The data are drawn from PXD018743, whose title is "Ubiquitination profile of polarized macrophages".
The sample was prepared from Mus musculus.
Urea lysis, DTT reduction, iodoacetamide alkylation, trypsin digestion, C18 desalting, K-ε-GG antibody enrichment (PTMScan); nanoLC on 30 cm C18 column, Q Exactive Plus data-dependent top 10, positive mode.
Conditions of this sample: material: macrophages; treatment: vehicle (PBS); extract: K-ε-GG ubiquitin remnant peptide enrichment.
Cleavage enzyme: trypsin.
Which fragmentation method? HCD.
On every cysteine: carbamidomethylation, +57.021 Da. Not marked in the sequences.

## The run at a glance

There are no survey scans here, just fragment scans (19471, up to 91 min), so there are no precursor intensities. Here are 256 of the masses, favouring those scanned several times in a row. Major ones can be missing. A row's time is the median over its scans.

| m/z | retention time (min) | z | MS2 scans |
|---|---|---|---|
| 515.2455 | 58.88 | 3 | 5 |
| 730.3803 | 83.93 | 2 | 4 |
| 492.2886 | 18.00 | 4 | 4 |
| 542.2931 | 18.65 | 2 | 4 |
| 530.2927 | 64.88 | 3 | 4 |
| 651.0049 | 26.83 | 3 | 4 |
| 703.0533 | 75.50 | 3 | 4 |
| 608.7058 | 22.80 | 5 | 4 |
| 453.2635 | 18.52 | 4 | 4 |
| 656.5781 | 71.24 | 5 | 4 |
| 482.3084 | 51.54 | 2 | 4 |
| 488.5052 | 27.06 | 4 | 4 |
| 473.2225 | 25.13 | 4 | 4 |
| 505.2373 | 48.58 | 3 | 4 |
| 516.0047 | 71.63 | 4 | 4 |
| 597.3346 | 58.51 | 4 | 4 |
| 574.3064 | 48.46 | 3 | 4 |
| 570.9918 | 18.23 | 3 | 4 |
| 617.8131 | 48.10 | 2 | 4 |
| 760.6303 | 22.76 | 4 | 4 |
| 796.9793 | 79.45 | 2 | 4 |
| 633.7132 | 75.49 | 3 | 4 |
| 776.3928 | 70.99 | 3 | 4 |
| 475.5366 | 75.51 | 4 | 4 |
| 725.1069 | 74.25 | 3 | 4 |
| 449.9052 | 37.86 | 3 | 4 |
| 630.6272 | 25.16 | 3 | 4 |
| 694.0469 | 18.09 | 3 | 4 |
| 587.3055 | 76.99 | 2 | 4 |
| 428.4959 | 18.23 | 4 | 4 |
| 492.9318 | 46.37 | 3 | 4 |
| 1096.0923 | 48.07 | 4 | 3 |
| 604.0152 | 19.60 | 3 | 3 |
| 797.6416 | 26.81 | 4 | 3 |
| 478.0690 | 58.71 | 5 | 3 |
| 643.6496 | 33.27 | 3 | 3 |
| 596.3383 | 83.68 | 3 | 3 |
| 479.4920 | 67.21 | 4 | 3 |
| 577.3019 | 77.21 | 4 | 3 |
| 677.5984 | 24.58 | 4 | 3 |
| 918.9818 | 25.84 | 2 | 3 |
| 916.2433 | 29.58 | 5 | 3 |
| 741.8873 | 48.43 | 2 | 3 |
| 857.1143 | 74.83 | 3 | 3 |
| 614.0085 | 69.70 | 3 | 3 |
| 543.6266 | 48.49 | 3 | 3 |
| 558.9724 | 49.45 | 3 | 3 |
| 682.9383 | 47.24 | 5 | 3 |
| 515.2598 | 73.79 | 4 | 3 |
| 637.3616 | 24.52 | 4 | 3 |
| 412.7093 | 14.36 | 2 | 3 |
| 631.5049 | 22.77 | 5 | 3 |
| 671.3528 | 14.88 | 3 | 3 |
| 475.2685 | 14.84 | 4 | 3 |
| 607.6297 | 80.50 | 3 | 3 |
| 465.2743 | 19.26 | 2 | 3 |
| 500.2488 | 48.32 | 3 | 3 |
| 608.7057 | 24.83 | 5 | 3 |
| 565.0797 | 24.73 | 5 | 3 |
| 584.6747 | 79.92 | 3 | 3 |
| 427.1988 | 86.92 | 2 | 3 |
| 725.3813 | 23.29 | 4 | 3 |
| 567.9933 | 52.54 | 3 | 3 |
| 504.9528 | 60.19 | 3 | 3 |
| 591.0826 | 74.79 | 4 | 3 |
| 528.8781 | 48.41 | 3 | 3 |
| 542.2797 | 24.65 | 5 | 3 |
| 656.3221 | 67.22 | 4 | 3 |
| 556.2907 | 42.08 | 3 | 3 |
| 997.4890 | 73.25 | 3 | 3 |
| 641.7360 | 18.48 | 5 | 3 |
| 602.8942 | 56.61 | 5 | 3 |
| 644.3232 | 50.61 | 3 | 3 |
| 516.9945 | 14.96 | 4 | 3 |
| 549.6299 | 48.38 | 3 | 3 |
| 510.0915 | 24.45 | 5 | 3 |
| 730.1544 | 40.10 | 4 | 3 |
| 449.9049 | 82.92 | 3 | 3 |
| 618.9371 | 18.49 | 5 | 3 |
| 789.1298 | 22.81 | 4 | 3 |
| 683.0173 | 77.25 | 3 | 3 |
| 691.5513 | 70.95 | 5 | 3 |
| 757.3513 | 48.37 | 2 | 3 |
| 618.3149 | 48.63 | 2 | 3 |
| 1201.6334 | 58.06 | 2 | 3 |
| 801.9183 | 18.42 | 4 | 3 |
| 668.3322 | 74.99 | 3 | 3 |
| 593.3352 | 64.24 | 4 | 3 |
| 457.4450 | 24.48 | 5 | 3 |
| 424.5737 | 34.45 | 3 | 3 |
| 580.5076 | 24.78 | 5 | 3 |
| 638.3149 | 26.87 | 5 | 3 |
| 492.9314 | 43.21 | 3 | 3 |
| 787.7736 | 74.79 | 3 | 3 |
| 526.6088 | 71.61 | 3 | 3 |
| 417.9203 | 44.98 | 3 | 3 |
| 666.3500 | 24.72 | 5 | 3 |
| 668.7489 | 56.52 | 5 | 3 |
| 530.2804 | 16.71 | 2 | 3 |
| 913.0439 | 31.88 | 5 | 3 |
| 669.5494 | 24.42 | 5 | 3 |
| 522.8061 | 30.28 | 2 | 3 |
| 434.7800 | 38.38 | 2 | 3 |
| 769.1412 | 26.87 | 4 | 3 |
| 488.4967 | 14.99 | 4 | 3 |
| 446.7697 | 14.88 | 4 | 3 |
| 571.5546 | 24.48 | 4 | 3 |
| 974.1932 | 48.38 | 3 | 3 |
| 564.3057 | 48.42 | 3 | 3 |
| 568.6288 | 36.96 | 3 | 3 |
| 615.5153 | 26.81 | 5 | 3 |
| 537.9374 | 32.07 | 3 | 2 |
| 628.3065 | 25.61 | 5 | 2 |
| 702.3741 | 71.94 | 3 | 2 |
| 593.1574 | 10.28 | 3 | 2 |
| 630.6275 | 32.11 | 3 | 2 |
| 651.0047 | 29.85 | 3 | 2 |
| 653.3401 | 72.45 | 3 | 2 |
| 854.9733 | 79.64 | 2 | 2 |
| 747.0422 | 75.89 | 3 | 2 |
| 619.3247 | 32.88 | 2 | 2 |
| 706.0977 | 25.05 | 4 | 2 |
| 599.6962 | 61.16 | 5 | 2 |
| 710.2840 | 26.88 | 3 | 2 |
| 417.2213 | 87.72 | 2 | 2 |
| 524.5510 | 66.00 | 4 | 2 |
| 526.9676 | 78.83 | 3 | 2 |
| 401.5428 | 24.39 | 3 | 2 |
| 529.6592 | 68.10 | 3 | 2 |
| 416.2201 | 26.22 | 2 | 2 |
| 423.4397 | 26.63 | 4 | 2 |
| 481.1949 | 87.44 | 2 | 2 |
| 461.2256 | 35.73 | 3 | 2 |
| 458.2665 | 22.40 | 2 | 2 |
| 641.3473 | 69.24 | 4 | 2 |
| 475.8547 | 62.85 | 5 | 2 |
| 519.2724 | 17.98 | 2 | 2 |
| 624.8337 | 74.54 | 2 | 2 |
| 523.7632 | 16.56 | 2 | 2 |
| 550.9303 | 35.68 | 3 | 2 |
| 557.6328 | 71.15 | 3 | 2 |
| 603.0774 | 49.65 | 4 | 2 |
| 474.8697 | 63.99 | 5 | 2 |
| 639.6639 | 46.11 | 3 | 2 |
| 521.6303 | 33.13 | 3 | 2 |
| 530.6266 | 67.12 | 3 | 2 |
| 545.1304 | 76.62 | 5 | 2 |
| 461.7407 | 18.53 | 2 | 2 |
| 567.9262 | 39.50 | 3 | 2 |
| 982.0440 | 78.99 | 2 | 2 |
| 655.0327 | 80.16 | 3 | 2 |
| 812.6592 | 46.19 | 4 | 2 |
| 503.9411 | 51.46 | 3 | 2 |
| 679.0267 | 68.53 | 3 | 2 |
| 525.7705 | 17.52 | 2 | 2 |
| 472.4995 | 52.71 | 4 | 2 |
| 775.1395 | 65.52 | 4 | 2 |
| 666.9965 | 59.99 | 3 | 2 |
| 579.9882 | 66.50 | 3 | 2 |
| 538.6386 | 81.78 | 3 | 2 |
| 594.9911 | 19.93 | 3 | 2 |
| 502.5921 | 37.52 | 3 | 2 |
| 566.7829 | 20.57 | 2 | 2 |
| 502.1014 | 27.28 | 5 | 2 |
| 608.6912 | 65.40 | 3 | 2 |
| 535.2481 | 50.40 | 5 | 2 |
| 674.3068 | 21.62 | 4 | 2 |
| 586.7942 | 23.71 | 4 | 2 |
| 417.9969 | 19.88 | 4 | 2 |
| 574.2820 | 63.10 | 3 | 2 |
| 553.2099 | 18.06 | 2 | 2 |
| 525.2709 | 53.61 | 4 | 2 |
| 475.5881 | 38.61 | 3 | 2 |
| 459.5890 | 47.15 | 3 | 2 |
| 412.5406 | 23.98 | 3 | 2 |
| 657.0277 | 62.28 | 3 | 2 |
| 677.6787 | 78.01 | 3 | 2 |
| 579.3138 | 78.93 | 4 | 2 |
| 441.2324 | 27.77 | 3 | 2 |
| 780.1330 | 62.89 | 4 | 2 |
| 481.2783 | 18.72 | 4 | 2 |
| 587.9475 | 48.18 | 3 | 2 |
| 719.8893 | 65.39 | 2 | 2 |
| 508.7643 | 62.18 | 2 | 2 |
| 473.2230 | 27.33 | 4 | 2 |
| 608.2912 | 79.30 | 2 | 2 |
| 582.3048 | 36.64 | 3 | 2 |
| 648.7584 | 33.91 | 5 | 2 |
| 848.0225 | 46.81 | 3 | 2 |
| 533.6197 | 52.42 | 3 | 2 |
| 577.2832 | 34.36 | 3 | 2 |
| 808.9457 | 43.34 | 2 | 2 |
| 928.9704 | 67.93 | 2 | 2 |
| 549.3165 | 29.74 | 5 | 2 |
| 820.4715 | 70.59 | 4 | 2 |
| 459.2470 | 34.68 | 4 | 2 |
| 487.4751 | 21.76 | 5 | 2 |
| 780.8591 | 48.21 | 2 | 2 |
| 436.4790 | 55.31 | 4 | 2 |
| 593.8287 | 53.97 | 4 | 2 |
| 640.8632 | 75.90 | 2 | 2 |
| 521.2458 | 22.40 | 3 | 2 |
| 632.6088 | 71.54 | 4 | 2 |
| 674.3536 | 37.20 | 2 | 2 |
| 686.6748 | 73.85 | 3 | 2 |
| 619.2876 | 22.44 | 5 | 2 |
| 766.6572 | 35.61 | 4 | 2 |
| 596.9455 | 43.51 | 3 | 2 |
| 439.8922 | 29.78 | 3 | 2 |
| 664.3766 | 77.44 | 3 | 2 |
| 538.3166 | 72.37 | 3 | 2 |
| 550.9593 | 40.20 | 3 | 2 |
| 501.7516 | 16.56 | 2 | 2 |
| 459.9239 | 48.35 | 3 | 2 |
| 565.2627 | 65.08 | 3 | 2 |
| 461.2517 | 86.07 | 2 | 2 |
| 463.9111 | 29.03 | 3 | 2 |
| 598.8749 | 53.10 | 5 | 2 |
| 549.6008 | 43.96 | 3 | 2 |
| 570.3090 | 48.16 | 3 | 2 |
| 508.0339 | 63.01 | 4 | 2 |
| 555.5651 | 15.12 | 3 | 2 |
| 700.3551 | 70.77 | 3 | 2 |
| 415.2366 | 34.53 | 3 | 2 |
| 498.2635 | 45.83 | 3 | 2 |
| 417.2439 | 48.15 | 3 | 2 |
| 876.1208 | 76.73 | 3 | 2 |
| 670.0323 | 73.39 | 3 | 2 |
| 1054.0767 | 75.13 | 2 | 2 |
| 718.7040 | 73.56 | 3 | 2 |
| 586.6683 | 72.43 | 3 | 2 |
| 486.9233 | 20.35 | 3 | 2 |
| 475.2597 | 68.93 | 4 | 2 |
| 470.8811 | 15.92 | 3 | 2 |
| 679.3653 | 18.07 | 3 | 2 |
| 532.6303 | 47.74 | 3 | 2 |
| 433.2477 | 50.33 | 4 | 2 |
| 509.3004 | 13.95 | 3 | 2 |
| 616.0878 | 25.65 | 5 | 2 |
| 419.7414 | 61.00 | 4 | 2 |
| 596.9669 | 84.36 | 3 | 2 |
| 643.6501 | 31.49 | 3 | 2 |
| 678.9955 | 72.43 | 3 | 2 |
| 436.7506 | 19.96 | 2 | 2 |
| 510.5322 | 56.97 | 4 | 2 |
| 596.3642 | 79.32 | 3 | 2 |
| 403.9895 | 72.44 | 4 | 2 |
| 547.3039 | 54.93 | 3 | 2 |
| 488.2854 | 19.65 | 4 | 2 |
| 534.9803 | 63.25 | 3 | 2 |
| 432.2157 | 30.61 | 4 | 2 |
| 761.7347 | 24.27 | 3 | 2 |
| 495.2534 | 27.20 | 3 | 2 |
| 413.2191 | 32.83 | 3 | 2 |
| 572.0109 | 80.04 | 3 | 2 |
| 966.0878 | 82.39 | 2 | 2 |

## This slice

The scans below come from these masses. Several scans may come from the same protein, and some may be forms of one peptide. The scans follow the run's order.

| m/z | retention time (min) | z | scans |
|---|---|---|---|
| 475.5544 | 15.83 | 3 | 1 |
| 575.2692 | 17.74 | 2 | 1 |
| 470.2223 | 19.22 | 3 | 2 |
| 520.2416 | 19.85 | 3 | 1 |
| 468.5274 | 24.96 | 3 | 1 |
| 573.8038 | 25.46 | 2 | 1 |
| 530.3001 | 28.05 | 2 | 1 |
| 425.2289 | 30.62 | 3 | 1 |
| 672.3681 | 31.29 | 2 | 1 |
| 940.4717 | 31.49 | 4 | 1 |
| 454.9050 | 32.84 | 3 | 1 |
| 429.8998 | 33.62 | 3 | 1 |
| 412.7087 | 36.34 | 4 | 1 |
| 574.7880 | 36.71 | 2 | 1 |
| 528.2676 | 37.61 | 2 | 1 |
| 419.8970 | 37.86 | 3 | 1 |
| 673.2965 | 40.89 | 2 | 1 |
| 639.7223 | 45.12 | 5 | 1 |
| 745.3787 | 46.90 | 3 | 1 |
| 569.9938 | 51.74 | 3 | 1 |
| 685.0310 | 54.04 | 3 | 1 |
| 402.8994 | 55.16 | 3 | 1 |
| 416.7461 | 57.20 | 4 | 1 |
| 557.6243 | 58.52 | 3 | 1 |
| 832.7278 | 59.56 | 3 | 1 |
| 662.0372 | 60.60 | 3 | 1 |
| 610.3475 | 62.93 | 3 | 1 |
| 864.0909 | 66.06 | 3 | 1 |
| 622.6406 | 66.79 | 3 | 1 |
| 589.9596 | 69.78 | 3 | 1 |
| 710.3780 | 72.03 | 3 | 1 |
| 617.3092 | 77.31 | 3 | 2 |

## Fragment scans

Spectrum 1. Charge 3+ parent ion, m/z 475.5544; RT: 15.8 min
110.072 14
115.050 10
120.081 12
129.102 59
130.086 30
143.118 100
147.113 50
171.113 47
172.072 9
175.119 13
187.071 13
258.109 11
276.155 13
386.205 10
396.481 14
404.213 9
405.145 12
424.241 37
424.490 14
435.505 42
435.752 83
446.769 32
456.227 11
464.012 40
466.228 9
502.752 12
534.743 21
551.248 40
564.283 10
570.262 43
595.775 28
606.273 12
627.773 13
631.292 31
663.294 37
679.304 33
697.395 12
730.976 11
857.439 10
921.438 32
Top hit: VADAM[Oxidation]K[GG]QM[Oxidation]QEK
Confidence: 99%
Other possibilities: none found
Source protein: Synaptic vesicle membrane protein VAT-1 homolog (Vat1, Q62465)
Fragment matches: 143.12: a2, 129.10: y1-H2O, 147.11: y1, 171.11: b2, 570.26: y8++, 551.25: y4, 663.29: y10++, 679.30: y5, 921.44: y6, 631.29: y10-CH4SO++, 130.09: y1-NH3, 595.78: y9-CH4SO++, 534.74: y7++, 187.07: int AD, 276.16: y2, 627.77: y9++, 405.15: int M[Oxidation]QE, 258.11: int QE, 386.21: y3-H2O, 404.21: y3

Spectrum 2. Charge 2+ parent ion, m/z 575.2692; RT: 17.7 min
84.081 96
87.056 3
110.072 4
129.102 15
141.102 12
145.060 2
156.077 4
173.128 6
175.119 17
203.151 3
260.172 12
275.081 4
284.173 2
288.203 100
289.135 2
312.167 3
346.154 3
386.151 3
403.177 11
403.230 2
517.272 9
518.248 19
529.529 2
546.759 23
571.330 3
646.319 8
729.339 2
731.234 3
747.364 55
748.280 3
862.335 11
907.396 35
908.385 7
Top hit: K[GG]CTENDIR
Confidence: 99%
Other possibilities: none found
Source protein: CUGBP Elav-like family member 1 (Celf1, P28659)
Fragment matches: 288.20: y2, 747.36: y6, 907.40: y7, 175.12: y1, 862.34: b6, 403.18: b2, 517.27: y4, 646.32: y5, 87.06: immonium N, 386.15: b2-NH3, 403.23: y3

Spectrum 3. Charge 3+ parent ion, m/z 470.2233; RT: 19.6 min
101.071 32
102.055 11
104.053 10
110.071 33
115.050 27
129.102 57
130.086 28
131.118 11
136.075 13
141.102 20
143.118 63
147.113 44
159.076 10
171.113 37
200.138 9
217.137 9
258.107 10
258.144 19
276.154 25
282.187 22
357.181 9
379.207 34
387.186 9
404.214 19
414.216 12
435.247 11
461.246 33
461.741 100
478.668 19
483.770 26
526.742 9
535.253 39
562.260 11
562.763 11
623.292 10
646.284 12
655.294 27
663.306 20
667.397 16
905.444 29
Against scan 1, this peptide measures about 15.99 Da lighter. The peaks in common include that scan's b2, y1, y2 and y3. Shifted by that mass, divided by the ion's charge: that scan's y4 to 535.25, y5 to 663.31, y6 to 905.44, y7++ to 526.74, y8++ to 562.26.
Top hit: VADAM[Oxidation]K[GG]QMQEK
Confidence: 99%
Other possibilities: none found
Source protein: Synaptic vesicle membrane protein VAT-1 homolog (Vat1, Q62465)
Fragment matches: 143.12: a2, 129.10: y1-H2O, 147.11: y1, 535.25: y4, 171.11: b2, 101.07: immonium Q, 905.44: y6, 130.09: y1-NH3, 655.29: y10++, 276.15: y2, 663.31: y5, 404.21: y3, 258.14: a3, 646.28: y5-NH3, 102.06: immonium E, 562.76: y8++ iso1, 562.26: y8++, 104.05: immonium M, 623.29: y10-CH4SO++, 258.11: int QE, 526.74: y7++, 387.19: y3-NH3, 357.18: b4

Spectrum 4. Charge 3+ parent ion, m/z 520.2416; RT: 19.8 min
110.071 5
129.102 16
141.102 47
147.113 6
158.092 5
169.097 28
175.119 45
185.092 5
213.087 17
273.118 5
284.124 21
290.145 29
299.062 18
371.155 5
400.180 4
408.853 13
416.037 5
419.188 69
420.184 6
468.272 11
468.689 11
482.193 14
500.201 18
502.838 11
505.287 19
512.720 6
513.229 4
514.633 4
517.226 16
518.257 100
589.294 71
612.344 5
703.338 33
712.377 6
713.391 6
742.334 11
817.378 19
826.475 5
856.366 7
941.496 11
Top hit: PADSEK[GG]NNAVEDR
Confidence: 99%
Other possibilities: none found
Source protein: CUGBP Elav-like family member 1 (Celf1, P28659)
Fragment matches: 518.26: y4, 589.29: y5, 419.19: y3, 141.10: a2, 175.12: y1, 703.34: y6, 290.15: y2, 169.10: b2, 284.12: b3, 817.38: y7, 500.20: b5, 482.19: b5-H2O, 742.33: b6, 420.18: b7-NH3++, 512.72: b9-NH3++, 371.16: b4, 273.12: y2-NH3, 158.09: y1-NH3

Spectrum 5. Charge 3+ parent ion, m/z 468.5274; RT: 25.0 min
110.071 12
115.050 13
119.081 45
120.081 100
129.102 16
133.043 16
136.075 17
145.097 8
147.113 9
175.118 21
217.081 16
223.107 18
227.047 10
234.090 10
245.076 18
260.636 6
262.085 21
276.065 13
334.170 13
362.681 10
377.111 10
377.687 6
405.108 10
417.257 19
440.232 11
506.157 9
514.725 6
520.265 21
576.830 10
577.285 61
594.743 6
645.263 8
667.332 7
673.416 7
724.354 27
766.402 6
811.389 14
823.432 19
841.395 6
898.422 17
Top hit: TCDESSFCK[GG]R
Confidence: 99%
Other possibilities: none found
Source protein: Neutral alpha-glucosidase AB (Ganab, Q8BHN3)
Fragment matches: 120.08: immonium F, 577.29: y3, 724.35: y4, 262.09: b2, 175.12: y1, 417.26: y2, 245.08: int DE, 898.42: y6, 217.08: int ES, 133.04: immonium C(cam), 811.39: y5, 276.07: int CD, 377.11: b3, 362.68: y4++, 234.09: a2, 405.11: int CDE, 506.16: b4

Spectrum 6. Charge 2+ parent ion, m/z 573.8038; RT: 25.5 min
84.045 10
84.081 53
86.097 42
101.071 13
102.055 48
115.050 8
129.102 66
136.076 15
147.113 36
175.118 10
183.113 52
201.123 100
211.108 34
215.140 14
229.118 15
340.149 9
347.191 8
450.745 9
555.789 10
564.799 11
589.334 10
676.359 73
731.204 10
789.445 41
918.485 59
Top hit: EVELSK[GG]AEK
Confidence: 99%
Other possibilities: none found
Source protein: BTB/POZ domain-containing protein KCTD21 (Kctd21, Q3URF8)
Fragment matches: 201.12: a2, 676.36: y5, 129.10: y1-H2O, 918.49: y7, 84.08: immonium K-NH3, 102.06: a1, 86.10: immonium L/I, 789.45: y6, 147.11: y1, 211.11: b2-H2O, 229.12: b2, 564.80: precursor-H2O++, 84.05: immonium E-H2O, 589.33: y4, 450.75: y7-H2O++, 340.15: b3-H2O, 347.19: y3

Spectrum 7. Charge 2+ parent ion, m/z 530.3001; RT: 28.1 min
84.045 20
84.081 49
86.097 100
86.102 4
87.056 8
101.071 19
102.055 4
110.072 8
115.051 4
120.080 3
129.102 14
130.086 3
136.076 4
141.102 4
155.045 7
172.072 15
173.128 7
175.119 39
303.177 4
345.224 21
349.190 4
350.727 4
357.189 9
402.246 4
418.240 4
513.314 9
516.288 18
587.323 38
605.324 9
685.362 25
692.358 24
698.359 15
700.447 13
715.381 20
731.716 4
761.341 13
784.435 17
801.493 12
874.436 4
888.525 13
Top hit: GNSTLK[GG]GLR
Confidence: 60%
Other possibilities: none found
Source protein: Leucine-rich repeat-containing protein 41 (Lrrc41, Q8K1C9), if the peptide is right
Fragment matches: 86.10: immonium L/I, 175.12: y1, 345.22: y3, 715.38: b6, 172.07: b2, 888.53: y7, 700.45: y5, 801.49: y6, 87.06: immonium N, 155.05: b2-NH3, 350.73: y5++

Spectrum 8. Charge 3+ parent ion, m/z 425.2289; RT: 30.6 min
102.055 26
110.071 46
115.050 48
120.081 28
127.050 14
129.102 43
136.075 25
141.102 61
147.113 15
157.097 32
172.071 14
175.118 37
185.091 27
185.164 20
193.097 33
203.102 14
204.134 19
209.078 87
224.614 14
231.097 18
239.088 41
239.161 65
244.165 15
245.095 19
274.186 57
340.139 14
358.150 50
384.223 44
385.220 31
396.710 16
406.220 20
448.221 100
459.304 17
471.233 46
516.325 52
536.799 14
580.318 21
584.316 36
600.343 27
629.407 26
Top hit: GYHLLK[GG]PM[Oxidation]GK
Confidence: 99%
Other possibilities: none found
Source protein: Synaptic vesicle membrane protein VAT-1 homolog (Vat1, Q62465)
Fragment matches: 448.22: y4, 358.15: b3, 110.07: immonium H, 471.23: b4, 384.22: y4-CH4SO, 129.10: y1-H2O, 584.32: b5, 193.10: a2, 136.08: immonium Y, 406.22: y9+++, 204.13: y2, 147.11: y1, 340.14: b3-H2O, 224.61: y4++

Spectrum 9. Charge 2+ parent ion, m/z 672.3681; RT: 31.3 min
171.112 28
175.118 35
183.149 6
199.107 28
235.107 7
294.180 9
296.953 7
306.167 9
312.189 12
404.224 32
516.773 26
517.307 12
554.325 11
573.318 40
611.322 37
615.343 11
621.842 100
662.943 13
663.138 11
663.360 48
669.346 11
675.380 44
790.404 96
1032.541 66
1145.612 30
Top hit: TPLK[GG]DSAITQR
Confidence: 99%
Other possibilities: none found
Source protein: tRNA N6-adenosine threonylcarbamoyltransferase (Osgep, Q8BWU5)
Fragment matches: 621.84: y10++, 790.40: y7, 1032.54: y8, 663.36: precursor-H2O++, 675.38: y6, 573.32: y9++, 175.12: y1, 404.22: y3, 1145.61: y9, 199.11: b2, 171.11: a2, 516.77: y8++, 312.19: b3, 517.31: y4, 554.33: b4, 669.35: b5, 294.18: b3-H2O

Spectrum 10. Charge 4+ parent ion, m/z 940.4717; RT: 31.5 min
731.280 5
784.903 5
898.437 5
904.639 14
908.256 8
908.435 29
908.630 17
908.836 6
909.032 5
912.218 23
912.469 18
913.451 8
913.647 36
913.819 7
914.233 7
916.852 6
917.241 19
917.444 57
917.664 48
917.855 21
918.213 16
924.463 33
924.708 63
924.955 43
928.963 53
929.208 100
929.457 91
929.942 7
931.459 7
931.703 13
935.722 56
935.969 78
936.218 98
Top hit: no peptide assigned

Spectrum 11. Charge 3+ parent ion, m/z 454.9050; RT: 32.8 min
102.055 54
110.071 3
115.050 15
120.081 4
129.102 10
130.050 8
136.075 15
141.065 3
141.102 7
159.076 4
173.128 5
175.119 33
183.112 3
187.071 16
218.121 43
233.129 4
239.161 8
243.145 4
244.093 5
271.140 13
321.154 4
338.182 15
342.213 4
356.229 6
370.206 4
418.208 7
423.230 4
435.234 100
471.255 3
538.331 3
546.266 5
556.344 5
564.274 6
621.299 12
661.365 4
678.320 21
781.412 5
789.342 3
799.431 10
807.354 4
Top hit: LK[GG]VTEGGEPYR
Confidence: 99%
Other possibilities: none found
Source protein: Neutral alpha-glucosidase AB (Ganab, Q8BHN3)
Fragment matches: 435.23: y3, 102.06: immonium E, 218.12: y3++, 175.12: y1, 678.32: y6, 187.07: int EG, 136.08: immonium Y, 115.05: int GG, 338.18: y2, 621.30: y5, 799.43: b7, 418.21: y3-NH3, 356.23: b2, 564.27: y4, 546.27: y4-H2O, 556.34: b4, 244.09: int EGG, 781.41: b7-H2O, 159.08: int EG-CO, 342.21: int K[GG]V, 321.15: y2-NH3, 538.33: b4-H2O

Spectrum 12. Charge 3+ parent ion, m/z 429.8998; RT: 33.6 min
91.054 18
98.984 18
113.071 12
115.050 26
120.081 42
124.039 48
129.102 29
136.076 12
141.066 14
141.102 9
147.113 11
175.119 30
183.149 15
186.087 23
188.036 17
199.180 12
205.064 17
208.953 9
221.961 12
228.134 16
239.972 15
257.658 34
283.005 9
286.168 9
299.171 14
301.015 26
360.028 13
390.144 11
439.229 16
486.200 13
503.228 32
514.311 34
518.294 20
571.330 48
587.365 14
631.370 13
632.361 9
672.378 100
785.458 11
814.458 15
Top hit: GM[Oxidation]ANLLTGPK[GG]R
Confidence: 99%
Other possibilities: none found
Source protein: Synaptic vesicle membrane protein VAT-1 homolog (Vat1, Q62465)
Fragment matches: 672.38: y5, 571.33: y4, 257.66: y3++, 514.31: y3, 503.23: b5, 175.12: y1, 186.09: int AN, 205.06: b2, 439.23: b5-CH4SO, 228.13: int NL, 141.07: b2-CH4SO, 299.17: int ANL, 486.20: b5-NH3, 785.46: y6, 390.14: b4, 286.17: y4++

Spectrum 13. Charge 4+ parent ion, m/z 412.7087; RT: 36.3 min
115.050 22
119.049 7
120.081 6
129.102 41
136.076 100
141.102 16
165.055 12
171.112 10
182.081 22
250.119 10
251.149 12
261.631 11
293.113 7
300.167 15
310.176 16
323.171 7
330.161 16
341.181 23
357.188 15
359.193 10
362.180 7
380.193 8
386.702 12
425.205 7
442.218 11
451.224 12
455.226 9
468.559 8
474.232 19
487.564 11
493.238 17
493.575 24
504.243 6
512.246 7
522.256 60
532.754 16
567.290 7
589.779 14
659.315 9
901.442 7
Top hit: no reliable match

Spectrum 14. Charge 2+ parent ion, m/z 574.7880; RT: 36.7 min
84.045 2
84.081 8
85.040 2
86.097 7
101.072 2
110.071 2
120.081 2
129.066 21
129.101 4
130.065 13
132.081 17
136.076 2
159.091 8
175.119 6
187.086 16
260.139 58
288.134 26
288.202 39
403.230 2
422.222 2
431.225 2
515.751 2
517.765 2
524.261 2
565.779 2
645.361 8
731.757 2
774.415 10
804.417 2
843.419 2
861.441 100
Top hit: TWSEK[GG]DLR
Confidence: 99%
Other possibilities: none found
Source protein: CUGBP Elav-like family member 1 (Celf1, P28659)
Fragment matches: 861.44: y6, 260.14: a2, 288.20: y2, 288.13: b2, 774.42: y5, 159.09: immonium W, 645.36: y4, 86.10: immonium L/I, 175.12: y1, 84.05: immonium E-H2O, 524.26: y7++, 515.75: y7-NH3++, 431.23: y6++, 403.23: y3, 565.78: precursor-H2O++, 422.22: y6-H2O++

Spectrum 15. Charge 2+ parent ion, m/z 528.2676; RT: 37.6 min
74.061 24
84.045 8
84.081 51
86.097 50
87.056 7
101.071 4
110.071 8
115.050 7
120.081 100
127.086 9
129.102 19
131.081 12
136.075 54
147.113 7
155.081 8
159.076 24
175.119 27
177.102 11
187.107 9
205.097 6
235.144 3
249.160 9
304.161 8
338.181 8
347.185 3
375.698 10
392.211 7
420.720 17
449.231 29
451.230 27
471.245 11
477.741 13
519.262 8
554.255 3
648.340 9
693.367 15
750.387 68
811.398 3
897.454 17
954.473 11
Top hit: TGFGK[GG]FER
Confidence: 99%
Other possibilities: none found
Source protein: ATP-dependent RNA helicase DDX3Y (Ddx3y, Q62095)
Fragment matches: 120.08: immonium F, 750.39: y5, 449.23: y6++, 451.23: y3, 175.12: y1, 159.08: b2, 74.06: a1, 897.45: y6, 693.37: y4, 477.74: y7++, 131.08: a2, 177.10: int GF-CO, 954.47: y7, 375.70: y5++, 338.18: y4-H2O++, 304.16: y2, 84.05: immonium E-H2O, 519.26: precursor-H2O++, 205.10: int GF, 347.19: y4++

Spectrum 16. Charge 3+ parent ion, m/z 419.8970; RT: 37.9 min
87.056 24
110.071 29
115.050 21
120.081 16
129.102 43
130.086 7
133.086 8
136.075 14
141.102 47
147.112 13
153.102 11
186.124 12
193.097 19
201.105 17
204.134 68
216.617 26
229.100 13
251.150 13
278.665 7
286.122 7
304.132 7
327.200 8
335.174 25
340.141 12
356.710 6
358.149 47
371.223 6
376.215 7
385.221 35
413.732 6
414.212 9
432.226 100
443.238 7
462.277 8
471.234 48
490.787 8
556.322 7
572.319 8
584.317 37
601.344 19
Compared with scan 8, the neutral mass is about 16.00 Da lighter. The peaks in common include that scan's b3, b4, b5, y1 and y2. Moved by the same mass, divided by the ion's charge: scan 8's y4 to 432.23, y4++ to 216.62.
Top hit: GYHLLK[GG]PMGK
Confidence: 99%
Other possibilities: none found
Source protein: Synaptic vesicle membrane protein VAT-1 homolog (Vat1, Q62465)
Fragment matches: 432.23: y4, 204.13: y2, 471.23: b4, 358.15: b3, 129.10: y1-H2O, 584.32: b5, 110.07: immonium H, 216.62: y4++, 335.17: y3, 193.10: a2, 201.11: int PM-CO, 136.08: immonium Y, 147.11: y1, 251.15: int HL, 229.10: int PM, 186.12: y2-H2O, 340.14: b3-H2O, 414.21: int YHL, 130.09: y1-NH3, 443.24: a4, 556.32: a5, 286.12: int PMG, 413.73: b6++

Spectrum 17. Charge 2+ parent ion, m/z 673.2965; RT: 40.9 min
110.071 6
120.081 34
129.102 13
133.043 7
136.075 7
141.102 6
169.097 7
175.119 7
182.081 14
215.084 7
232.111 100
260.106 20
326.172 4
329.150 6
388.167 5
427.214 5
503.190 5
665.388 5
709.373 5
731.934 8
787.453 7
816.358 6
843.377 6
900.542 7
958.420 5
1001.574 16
Top hit: CVQDAK[GG]GGSFY
Confidence: 99%
Other possibilities: none found
Source protein: E3 ubiquitin-protein ligase MIB1 (Mib1, Q80SY4)
Fragment matches: 232.11: a2, 120.08: immonium F, 260.11: b2, 182.08: y1, 136.08: immonium Y, 133.04: a1, 816.36: b6, 329.15: y2, 958.42: y8, 503.19: b4, 388.17: b3

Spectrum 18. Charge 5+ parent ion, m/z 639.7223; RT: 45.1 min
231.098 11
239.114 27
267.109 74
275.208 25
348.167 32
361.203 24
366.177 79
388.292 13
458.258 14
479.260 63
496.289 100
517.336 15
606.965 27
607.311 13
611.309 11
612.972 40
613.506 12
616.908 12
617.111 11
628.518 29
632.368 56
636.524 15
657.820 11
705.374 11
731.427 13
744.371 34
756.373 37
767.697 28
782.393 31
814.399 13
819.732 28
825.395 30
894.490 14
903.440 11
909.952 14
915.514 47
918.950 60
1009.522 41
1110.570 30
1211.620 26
Top hit: HEVLK[GG]ENGVTHPIDYHTTDYVDEIKK
Confidence: 99%
Other possibilities: none found
Source protein: Synaptic vesicle membrane protein VAT-1 homolog (Vat1, Q62465)
Fragment matches: 366.18: b3, 267.11: b2, 479.26: b4, 918.95: y15++, 632.37: y5, 1009.52: y8, 612.97: y15+++, 756.37: y12++, 744.37: y19+++, 348.17: b3-H2O, 782.39: y20+++, 1110.57: y9, 825.40: y21+++, 767.70: b19+++, 239.11: a2, 1211.62: y10, 275.21: y2, 361.20: b5++, 517.34: y4, 909.95: y15-H2O++, 894.49: y7, 388.29: y3, 731.43: y6, 611.31: b10++

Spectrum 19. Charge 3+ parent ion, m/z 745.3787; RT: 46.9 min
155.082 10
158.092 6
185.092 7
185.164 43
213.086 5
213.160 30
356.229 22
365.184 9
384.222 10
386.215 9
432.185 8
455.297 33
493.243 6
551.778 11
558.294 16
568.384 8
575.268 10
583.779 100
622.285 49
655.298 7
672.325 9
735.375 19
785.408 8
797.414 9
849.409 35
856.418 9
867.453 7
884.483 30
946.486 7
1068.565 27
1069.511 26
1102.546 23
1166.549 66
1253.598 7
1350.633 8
Top hit: VLK[GG]ISNDPSPGYNIEQM[Oxidation]AK
Confidence: 99%
Other possibilities: none found
Source protein: tRNA N6-adenosine threonylcarbamoyltransferase (Osgep, Q8BWU5)
Fragment matches: 583.78: y10++, 1166.55: y10, 622.29: y5, 185.16: a2, 849.41: y7, 455.30: b3, 884.48: b7, 213.16: b2, 1068.57: b9, 1102.55: y10-CH4SO, 356.23: int LK[GG], 735.38: y6, 551.78: y10-CH4SO++, 575.27: y10-NH3++, 155.08: int PG, 365.18: y3, 568.38: b4, 1350.63: y12, 432.19: int PGYN, 185.09: int PS, 867.45: b7-NH3, 493.24: y4, 213.09: int DP

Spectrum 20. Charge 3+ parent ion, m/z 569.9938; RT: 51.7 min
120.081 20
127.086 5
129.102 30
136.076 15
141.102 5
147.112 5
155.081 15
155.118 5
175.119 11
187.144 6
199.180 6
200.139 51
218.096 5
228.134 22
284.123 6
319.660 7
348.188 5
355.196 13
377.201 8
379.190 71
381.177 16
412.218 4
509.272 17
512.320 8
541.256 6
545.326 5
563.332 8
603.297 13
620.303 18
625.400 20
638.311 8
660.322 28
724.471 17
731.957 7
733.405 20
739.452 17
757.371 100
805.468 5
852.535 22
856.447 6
Top hit: NIGK[GG]VLLVPGPEKET
Confidence: 99%
Other possibilities: none found
Source protein: Synaptic vesicle membrane protein VAT-1 homolog (Vat1, Q62465)
Fragment matches: 757.37: y7, 379.19: y7++, 200.14: a2, 660.32: y6, 852.54: b7, 228.13: b2, 509.27: int PGPEK, 739.45: b6, 381.18: int PGPE, 155.08: int PG, 355.20: int PEK, 603.30: y5, 638.31: int PGPEKE, 377.20: y3, 512.32: int IGK[GG]V, 856.45: y8, 284.12: int GPE, 127.09: int PG-CO, 412.22: int GPEK

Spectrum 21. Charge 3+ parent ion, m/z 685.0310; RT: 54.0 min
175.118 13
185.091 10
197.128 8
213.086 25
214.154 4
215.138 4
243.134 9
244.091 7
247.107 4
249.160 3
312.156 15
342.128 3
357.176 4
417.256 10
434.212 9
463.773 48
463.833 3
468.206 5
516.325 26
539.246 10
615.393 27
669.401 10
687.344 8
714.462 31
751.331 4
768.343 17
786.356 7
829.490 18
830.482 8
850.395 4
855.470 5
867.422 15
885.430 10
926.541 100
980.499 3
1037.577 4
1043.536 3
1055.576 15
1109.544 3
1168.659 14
Top hit: QLDQAETVLEPDVVVK[GG]R
Confidence: 90%
Other possibilities: none found
Source protein: Selenoprotein S (Selenos, Q9BCZ4)
Fragment matches: 926.54: y7, 463.77: y7++, 714.46: y5, 615.39: y4, 516.33: y3, 213.09: int PD, 829.49: y6, 768.34: b7-H2O, 312.16: int PDV, 1055.58: y8, 867.42: b8-H2O, 1168.66: y9, 175.12: y1, 539.25: b5-NH3, 885.43: b8, 417.26: y2, 185.09: int PD-CO, 243.13: int LE, 786.36: b7, 244.09: int DQ, 468.21: b4-NH3, 214.15: a2, 215.14: int LE-CO, 1037.58: y8-H2O, 357.18: b3, 980.50: b9-H2O, 342.13: int EPD, 1109.54: b10-H2O

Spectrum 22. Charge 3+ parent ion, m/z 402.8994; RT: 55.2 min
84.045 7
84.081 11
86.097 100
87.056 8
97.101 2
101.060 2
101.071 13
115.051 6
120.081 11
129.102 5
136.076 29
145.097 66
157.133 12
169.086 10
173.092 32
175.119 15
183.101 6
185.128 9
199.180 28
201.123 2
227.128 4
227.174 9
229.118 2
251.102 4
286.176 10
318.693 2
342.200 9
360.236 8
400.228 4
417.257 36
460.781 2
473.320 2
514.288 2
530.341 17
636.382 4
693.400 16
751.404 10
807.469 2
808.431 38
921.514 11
Top hit: TALLDYIK[GG]R
Confidence: 99%
Other possibilities: none found
Source protein: Spatacsin (Spg11, Q3UHA3)
Fragment matches: 86.10: immonium L/I, 145.10: a2, 808.43: y5, 417.26: y2, 173.09: b2, 136.08: immonium Y, 199.18: int LL-CO, 530.34: y3, 693.40: y4, 175.12: y1, 157.13: int AL-CO, 921.51: y6, 286.18: b3, 185.13: int AL, 227.17: int LL, 342.20: int LLD, 400.23: y2-NH3, 201.12: int LD-CO, 229.12: int LD, 514.29: b5

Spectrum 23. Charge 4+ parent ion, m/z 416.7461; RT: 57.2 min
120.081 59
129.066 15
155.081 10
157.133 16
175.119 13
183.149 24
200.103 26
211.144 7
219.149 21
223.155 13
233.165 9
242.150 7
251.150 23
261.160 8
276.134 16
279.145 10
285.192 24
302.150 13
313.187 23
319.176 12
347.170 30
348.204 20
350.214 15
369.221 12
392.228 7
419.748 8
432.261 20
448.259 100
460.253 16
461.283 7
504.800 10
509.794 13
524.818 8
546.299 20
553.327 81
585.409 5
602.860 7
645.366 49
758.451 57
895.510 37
Top hit: AGAIFVPIHLVK[GG]ER
Confidence: 99%
Other possibilities: none found
Source protein: Uncharacterized protein C15orf39 homolog (Q3TEI4)
Fragment matches: 448.26: y6++, 553.33: y8++, 120.08: immonium F, 758.45: y5, 645.37: y4, 895.51: y6, 200.10: b3, 285.19: a4, 183.15: int PI-CO, 251.15: int IH, 313.19: b4, 432.26: a5, 348.20: int PIH, 546.30: y3, 460.25: b5, 129.07: b2, 223.16: int IH-CO, 175.12: y1, 369.22: y8+++, 504.80: y7++, 233.17: int IF-CO, 261.16: int IF, 602.86: y9++, 461.28: int PIHL, 211.14: int PI, 242.15: int GAI

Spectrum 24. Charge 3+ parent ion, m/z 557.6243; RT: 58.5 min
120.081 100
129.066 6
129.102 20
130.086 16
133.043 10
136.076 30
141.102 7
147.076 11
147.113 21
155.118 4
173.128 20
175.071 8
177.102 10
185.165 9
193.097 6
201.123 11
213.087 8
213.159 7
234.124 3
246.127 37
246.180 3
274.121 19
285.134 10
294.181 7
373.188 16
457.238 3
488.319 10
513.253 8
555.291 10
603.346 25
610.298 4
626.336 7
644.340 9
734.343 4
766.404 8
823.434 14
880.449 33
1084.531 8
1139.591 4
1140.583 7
Top hit: CLVLTGFGGYDK[GG]VK
Confidence: 99%
Other possibilities: none found
Source protein: Synaptic vesicle membrane protein VAT-1 homolog (Vat1, Q62465)
Fragment matches: 120.08: immonium F, 246.13: a2, 880.45: y7, 136.08: immonium Y, 603.35: y4, 147.11: y1, 129.10: y1-H2O, 274.12: b2, 373.19: b3, 130.09: y1-NH3, 823.43: y6, 488.32: y3, 133.04: a1, 644.34: b6, 185.17: int LV-CO, 1084.53: y9, 766.40: y5, 626.34: b6-H2O, 213.16: int LV, 457.24: int DK[GG]V, 246.18: y2

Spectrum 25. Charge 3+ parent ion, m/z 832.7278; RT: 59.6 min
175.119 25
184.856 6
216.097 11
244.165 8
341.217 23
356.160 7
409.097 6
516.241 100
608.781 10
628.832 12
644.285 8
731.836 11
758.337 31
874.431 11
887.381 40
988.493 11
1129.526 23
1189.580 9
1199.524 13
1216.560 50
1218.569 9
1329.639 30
Top hit: SASQM[Oxidation]EVASFLLSK[GG]ENQPEDR
Confidence: 90%
Other possibilities: none found
Source protein: Cell division cycle protein 20 homolog (Cdc20, Q9JJ66)
Fragment matches: 516.24: y4, 1216.56: y9, 887.38: y7, 758.34: y6, 1329.64: y10, 175.12: y1, 1129.53: y8, 1199.52: y9-NH3, 874.43: y14++, 988.49: y16++, 216.10: int SQ, 608.78: y9++, 356.16: b4-H2O

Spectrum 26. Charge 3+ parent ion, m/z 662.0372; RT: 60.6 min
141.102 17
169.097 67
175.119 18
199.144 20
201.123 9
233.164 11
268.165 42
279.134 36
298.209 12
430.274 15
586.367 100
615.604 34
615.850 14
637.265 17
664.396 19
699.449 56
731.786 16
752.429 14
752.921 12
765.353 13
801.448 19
Top hit: PAVLGFEGSANK[GG]IGVGVVR
Confidence: 90%
Other possibilities: none found
Source protein: tRNA N6-adenosine threonylcarbamoyltransferase (Osgep, Q8BWU5)
Fragment matches: 586.37: y6, 169.10: b2, 699.45: y7, 268.17: b3, 199.14: int VV, 175.12: y1, 141.10: a2, 430.27: y4

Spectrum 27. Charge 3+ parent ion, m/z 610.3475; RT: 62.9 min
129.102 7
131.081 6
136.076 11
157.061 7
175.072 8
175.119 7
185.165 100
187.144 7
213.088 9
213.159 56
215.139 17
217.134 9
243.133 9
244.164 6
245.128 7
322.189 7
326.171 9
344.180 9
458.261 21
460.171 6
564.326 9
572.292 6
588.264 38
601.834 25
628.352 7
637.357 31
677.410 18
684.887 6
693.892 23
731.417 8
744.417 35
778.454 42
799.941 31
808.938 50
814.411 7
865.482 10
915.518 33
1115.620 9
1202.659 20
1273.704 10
Top hit: VLETLASSLHTLK[GG]FR
Confidence: 99%
Other possibilities: none found
Source protein: Leucine-rich repeat-containing protein 41 (Lrrc41, Q8K1C9)
Fragment matches: 185.17: a2, 213.16: b2, 808.94: y13++, 778.45: y5, 744.42: y12++, 915.52: y6, 637.36: y10++, 799.94: y13-H2O++, 601.83: y9++, 693.89: y11++, 458.26: y6++, 1202.66: y9, 677.41: y4, 215.14: int TL, 1273.70: y10, 865.48: y14++, 344.18: int LET, 243.13: int LE, 564.33: y3, 1115.62: y8, 326.17: int LET-H2O, 175.07: int SS, 157.06: int SS-H2O, 322.19: y2, 628.35: y10-H2O++, 175.12: y1, 187.14: int TL-CO, 684.89: y11-H2O++

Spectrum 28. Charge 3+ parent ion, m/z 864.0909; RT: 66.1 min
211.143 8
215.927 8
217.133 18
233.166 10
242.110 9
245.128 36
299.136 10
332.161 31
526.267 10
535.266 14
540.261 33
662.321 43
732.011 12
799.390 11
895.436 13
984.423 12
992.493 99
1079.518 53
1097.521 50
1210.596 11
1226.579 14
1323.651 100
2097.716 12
Top hit: GLPSGGPGK[GG]DSSLPFSPCQAFLEK
Confidence: 90%
Other possibilities: none found
Source protein: Uncharacterized protein C15orf39 homolog (Q3TEI4)
Fragment matches: 1323.65: y11, 992.49: y8, 1079.52: y9, 662.32: y11++, 245.13: int PF, 540.26: y9++, 332.16: int PFS, 217.13: int PF-CO, 1226.58: y10, 895.44: y7, 1210.60: y22++, 299.14: int PSGG, 211.14: int LP

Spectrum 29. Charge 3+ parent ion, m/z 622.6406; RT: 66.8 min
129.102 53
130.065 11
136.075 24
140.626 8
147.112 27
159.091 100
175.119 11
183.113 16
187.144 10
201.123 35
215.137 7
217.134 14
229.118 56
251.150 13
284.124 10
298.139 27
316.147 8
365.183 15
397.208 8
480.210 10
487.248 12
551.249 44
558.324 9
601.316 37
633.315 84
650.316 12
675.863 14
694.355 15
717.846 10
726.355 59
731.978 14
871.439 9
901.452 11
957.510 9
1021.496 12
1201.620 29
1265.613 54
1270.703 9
Top hit: IDSVWPFEK[GG]VADAM[Oxidation]K
Confidence: 99%
Other possibilities: none found
Source protein: Synaptic vesicle membrane protein VAT-1 homolog (Vat1, Q62465)
Fragment matches: 159.09: immonium W, 633.32: y10++, 726.36: y11++, 229.12: b2, 1265.61: y10, 129.10: y1-H2O, 551.25: y5, 601.32: y10-CH4SO++, 201.12: a2, 1201.62: y10-CH4SO, 147.11: y1, 298.14: b3-H2O, 365.18: y3, 694.36: y11-CH4SO++, 1021.50: y8, 487.25: y5-CH4SO, 650.32: y6, 717.85: y11-NH3++, 480.21: y4, 316.15: b3, 397.21: b4-H2O

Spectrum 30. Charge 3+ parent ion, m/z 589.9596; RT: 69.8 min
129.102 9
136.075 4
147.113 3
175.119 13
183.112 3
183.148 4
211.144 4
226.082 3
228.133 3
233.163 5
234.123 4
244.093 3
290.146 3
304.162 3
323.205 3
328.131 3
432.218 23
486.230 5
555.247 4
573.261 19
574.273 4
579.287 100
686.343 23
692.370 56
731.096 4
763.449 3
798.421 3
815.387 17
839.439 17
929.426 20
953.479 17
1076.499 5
Top hit: K[GG]GADSLENFLFQER
Confidence: 99%
Other possibilities: none found
Source protein: ATP-dependent RNA helicase DDX3Y (Ddx3y, Q62095)
Fragment matches: 579.29: y4, 692.37: y5, 686.34: b6, 432.22: y3, 929.43: b8, 573.26: b5, 953.48: y7, 839.44: y6, 815.39: b7, 175.12: y1, 486.23: b4, 1076.50: b9, 555.25: b5-H2O, 304.16: y2, 244.09: int EN, 290.15: y4++, 226.08: int EN-H2O

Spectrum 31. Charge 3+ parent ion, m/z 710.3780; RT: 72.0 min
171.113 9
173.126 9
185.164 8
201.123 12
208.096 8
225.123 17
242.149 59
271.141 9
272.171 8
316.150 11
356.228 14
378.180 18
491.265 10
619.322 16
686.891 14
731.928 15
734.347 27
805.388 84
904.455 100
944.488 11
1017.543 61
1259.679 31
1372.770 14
Top hit: LQSEVAELK[GG]IVADQLCAK
Confidence: 99%
Other possibilities: none found
Source protein: IST1 homolog (Ist1, Q9CX00)
Fragment matches: 904.46: y8, 805.39: y7, 1017.54: y9, 242.15: b2, 1259.68: y10, 734.35: y6, 378.18: y3, 225.12: b2-NH3, 619.32: y5, 1372.77: y11, 686.89: y11++, 356.23: int LK[GG], 201.12: y2-NH3, 316.15: int SEV, 944.49: y16++, 491.27: y4, 171.11: int VA

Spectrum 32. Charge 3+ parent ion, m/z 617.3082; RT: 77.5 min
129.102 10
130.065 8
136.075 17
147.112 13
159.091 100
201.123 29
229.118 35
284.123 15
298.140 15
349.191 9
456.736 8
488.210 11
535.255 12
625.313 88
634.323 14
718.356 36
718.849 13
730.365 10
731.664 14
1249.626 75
Compared with scan 29, this peptide measures about 16.00 Da lighter. Recurring here: that scan's b2 and y1. Moved by the same mass, divided by the ion's charge: that scan's y3 to 349.19, y5 to 535.26, y6 to 634.32, y10 to 1249.63, y10++ to 625.31.
Top hit: IDSVWPFEK[GG]VADAMK
Confidence: 99%
Other possibilities: none found
Source protein: Synaptic vesicle membrane protein VAT-1 homolog (Vat1, Q62465)
Fragment matches: 159.09: immonium W, 625.31: y10++, 1249.63: y10, 718.36: y11++, 229.12: b2, 201.12: a2, 298.14: b3-H2O, 634.32: y6, 147.11: y1, 535.26: y5, 129.10: y1-H2O, 349.19: y3

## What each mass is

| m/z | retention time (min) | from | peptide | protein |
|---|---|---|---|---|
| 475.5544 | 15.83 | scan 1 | VADAM[Oxidation]K[GG]QM[Oxidation]QEK | Vat1 |
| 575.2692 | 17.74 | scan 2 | K[GG]CTENDIR | Celf1 |
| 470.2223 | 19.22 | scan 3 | VADAM[Oxidation]K[GG]QMQEK | Vat1 |
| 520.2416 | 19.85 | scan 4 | PADSEK[GG]NNAVEDR | Celf1 |
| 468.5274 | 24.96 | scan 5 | TCDESSFCK[GG]R | Ganab |
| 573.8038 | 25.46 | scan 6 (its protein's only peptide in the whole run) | EVELSK[GG]AEK | Kctd21 (rests on one peptide) |
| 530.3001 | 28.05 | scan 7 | GNSTLK[GG]GLR (uncertain) | Lrrc41, if the peptide is right |
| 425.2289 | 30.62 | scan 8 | GYHLLK[GG]PM[Oxidation]GK | Vat1 |
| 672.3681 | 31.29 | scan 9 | TPLK[GG]DSAITQR | Osgep |
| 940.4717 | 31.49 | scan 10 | unlabelled | - |
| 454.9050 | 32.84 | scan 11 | LK[GG]VTEGGEPYR | Ganab |
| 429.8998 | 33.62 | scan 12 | GM[Oxidation]ANLLTGPK[GG]R | Vat1 |
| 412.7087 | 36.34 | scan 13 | unlabelled | - |
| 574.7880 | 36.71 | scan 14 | TWSEK[GG]DLR | Celf1 |
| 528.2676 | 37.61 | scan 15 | TGFGK[GG]FER | Ddx3y |
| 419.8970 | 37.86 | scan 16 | GYHLLK[GG]PMGK | Vat1 |
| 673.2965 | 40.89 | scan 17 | CVQDAK[GG]GGSFY | Mib1 |
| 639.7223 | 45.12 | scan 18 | HEVLK[GG]ENGVTHPIDYHTTDYVDEIKK | Vat1 |
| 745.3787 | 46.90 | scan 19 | VLK[GG]ISNDPSPGYNIEQM[Oxidation]AK | Osgep |
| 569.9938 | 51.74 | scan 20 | NIGK[GG]VLLVPGPEKET | Vat1 |
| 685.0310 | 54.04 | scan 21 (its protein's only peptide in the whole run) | QLDQAETVLEPDVVVK[GG]R | Selenos (rests on one peptide) |
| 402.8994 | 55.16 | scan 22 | TALLDYIK[GG]R | Spg11 |
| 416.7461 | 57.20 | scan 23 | AGAIFVPIHLVK[GG]ER | Uncharacterized protein C15orf39 homolog (Q3TEI4) |
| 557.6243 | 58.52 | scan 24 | CLVLTGFGGYDK[GG]VK | Vat1 |
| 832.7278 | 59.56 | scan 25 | SASQM[Oxidation]EVASFLLSK[GG]ENQPEDR | Cdc20 |
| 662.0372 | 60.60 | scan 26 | PAVLGFEGSANK[GG]IGVGVVR | Osgep |
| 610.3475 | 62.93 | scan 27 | VLETLASSLHTLK[GG]FR | Lrrc41 |
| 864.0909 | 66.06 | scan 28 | GLPSGGPGK[GG]DSSLPFSPCQAFLEK | Uncharacterized protein C15orf39 homolog (Q3TEI4) |
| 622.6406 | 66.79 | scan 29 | IDSVWPFEK[GG]VADAM[Oxidation]K | Vat1 |
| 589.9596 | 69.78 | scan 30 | K[GG]GADSLENFLFQER | Ddx3y |
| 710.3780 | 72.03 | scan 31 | LQSEVAELK[GG]IVADQLCAK | Ist1 |
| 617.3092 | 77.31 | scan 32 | IDSVWPFEK[GG]VADAMK | Vat1 |

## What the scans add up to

- Scans 1, 3, 8, 12, 16, 18, 20, 24, 29 and 32: 7 peptides of Synaptic vesicle membrane protein VAT-1 homolog (Vat1, Q62465). These scans cover residues 63-76, 239-264, 285-294, 299-309, 371-390 and 392-406 of its 406 residues.
- Scans 2, 4 and 14: 3 peptides of CUGBP Elav-like family member 1 (Celf1, P28659). These scans cover residues 26-33, 96-108 and 118-125 of its 486 residues.
- Scans 5 and 11: 2 peptides of Neutral alpha-glucosidase AB (Ganab, Q8BHN3). These scans cover residues 40-49 and 268-278 of its 944 residues.
- Scans 9, 19 and 26: 3 peptides of tRNA N6-adenosine threonylcarbamoyltransferase (Osgep, Q8BWU5). These scans cover residues 2-20, 167-185 and 313-323 of its 335 residues.
- Scans 15 and 30: 2 peptides of ATP-dependent RNA helicase DDX3Y (Ddx3y, Q62095). These scans cover residues 113-120 and 451-464 of its 658 residues.
- Scans 23 and 28: 2 peptides of Uncharacterized protein C15orf39 homolog (Q3TEI4). These scans cover residues 191-214 and 815-828 of its 1023 residues.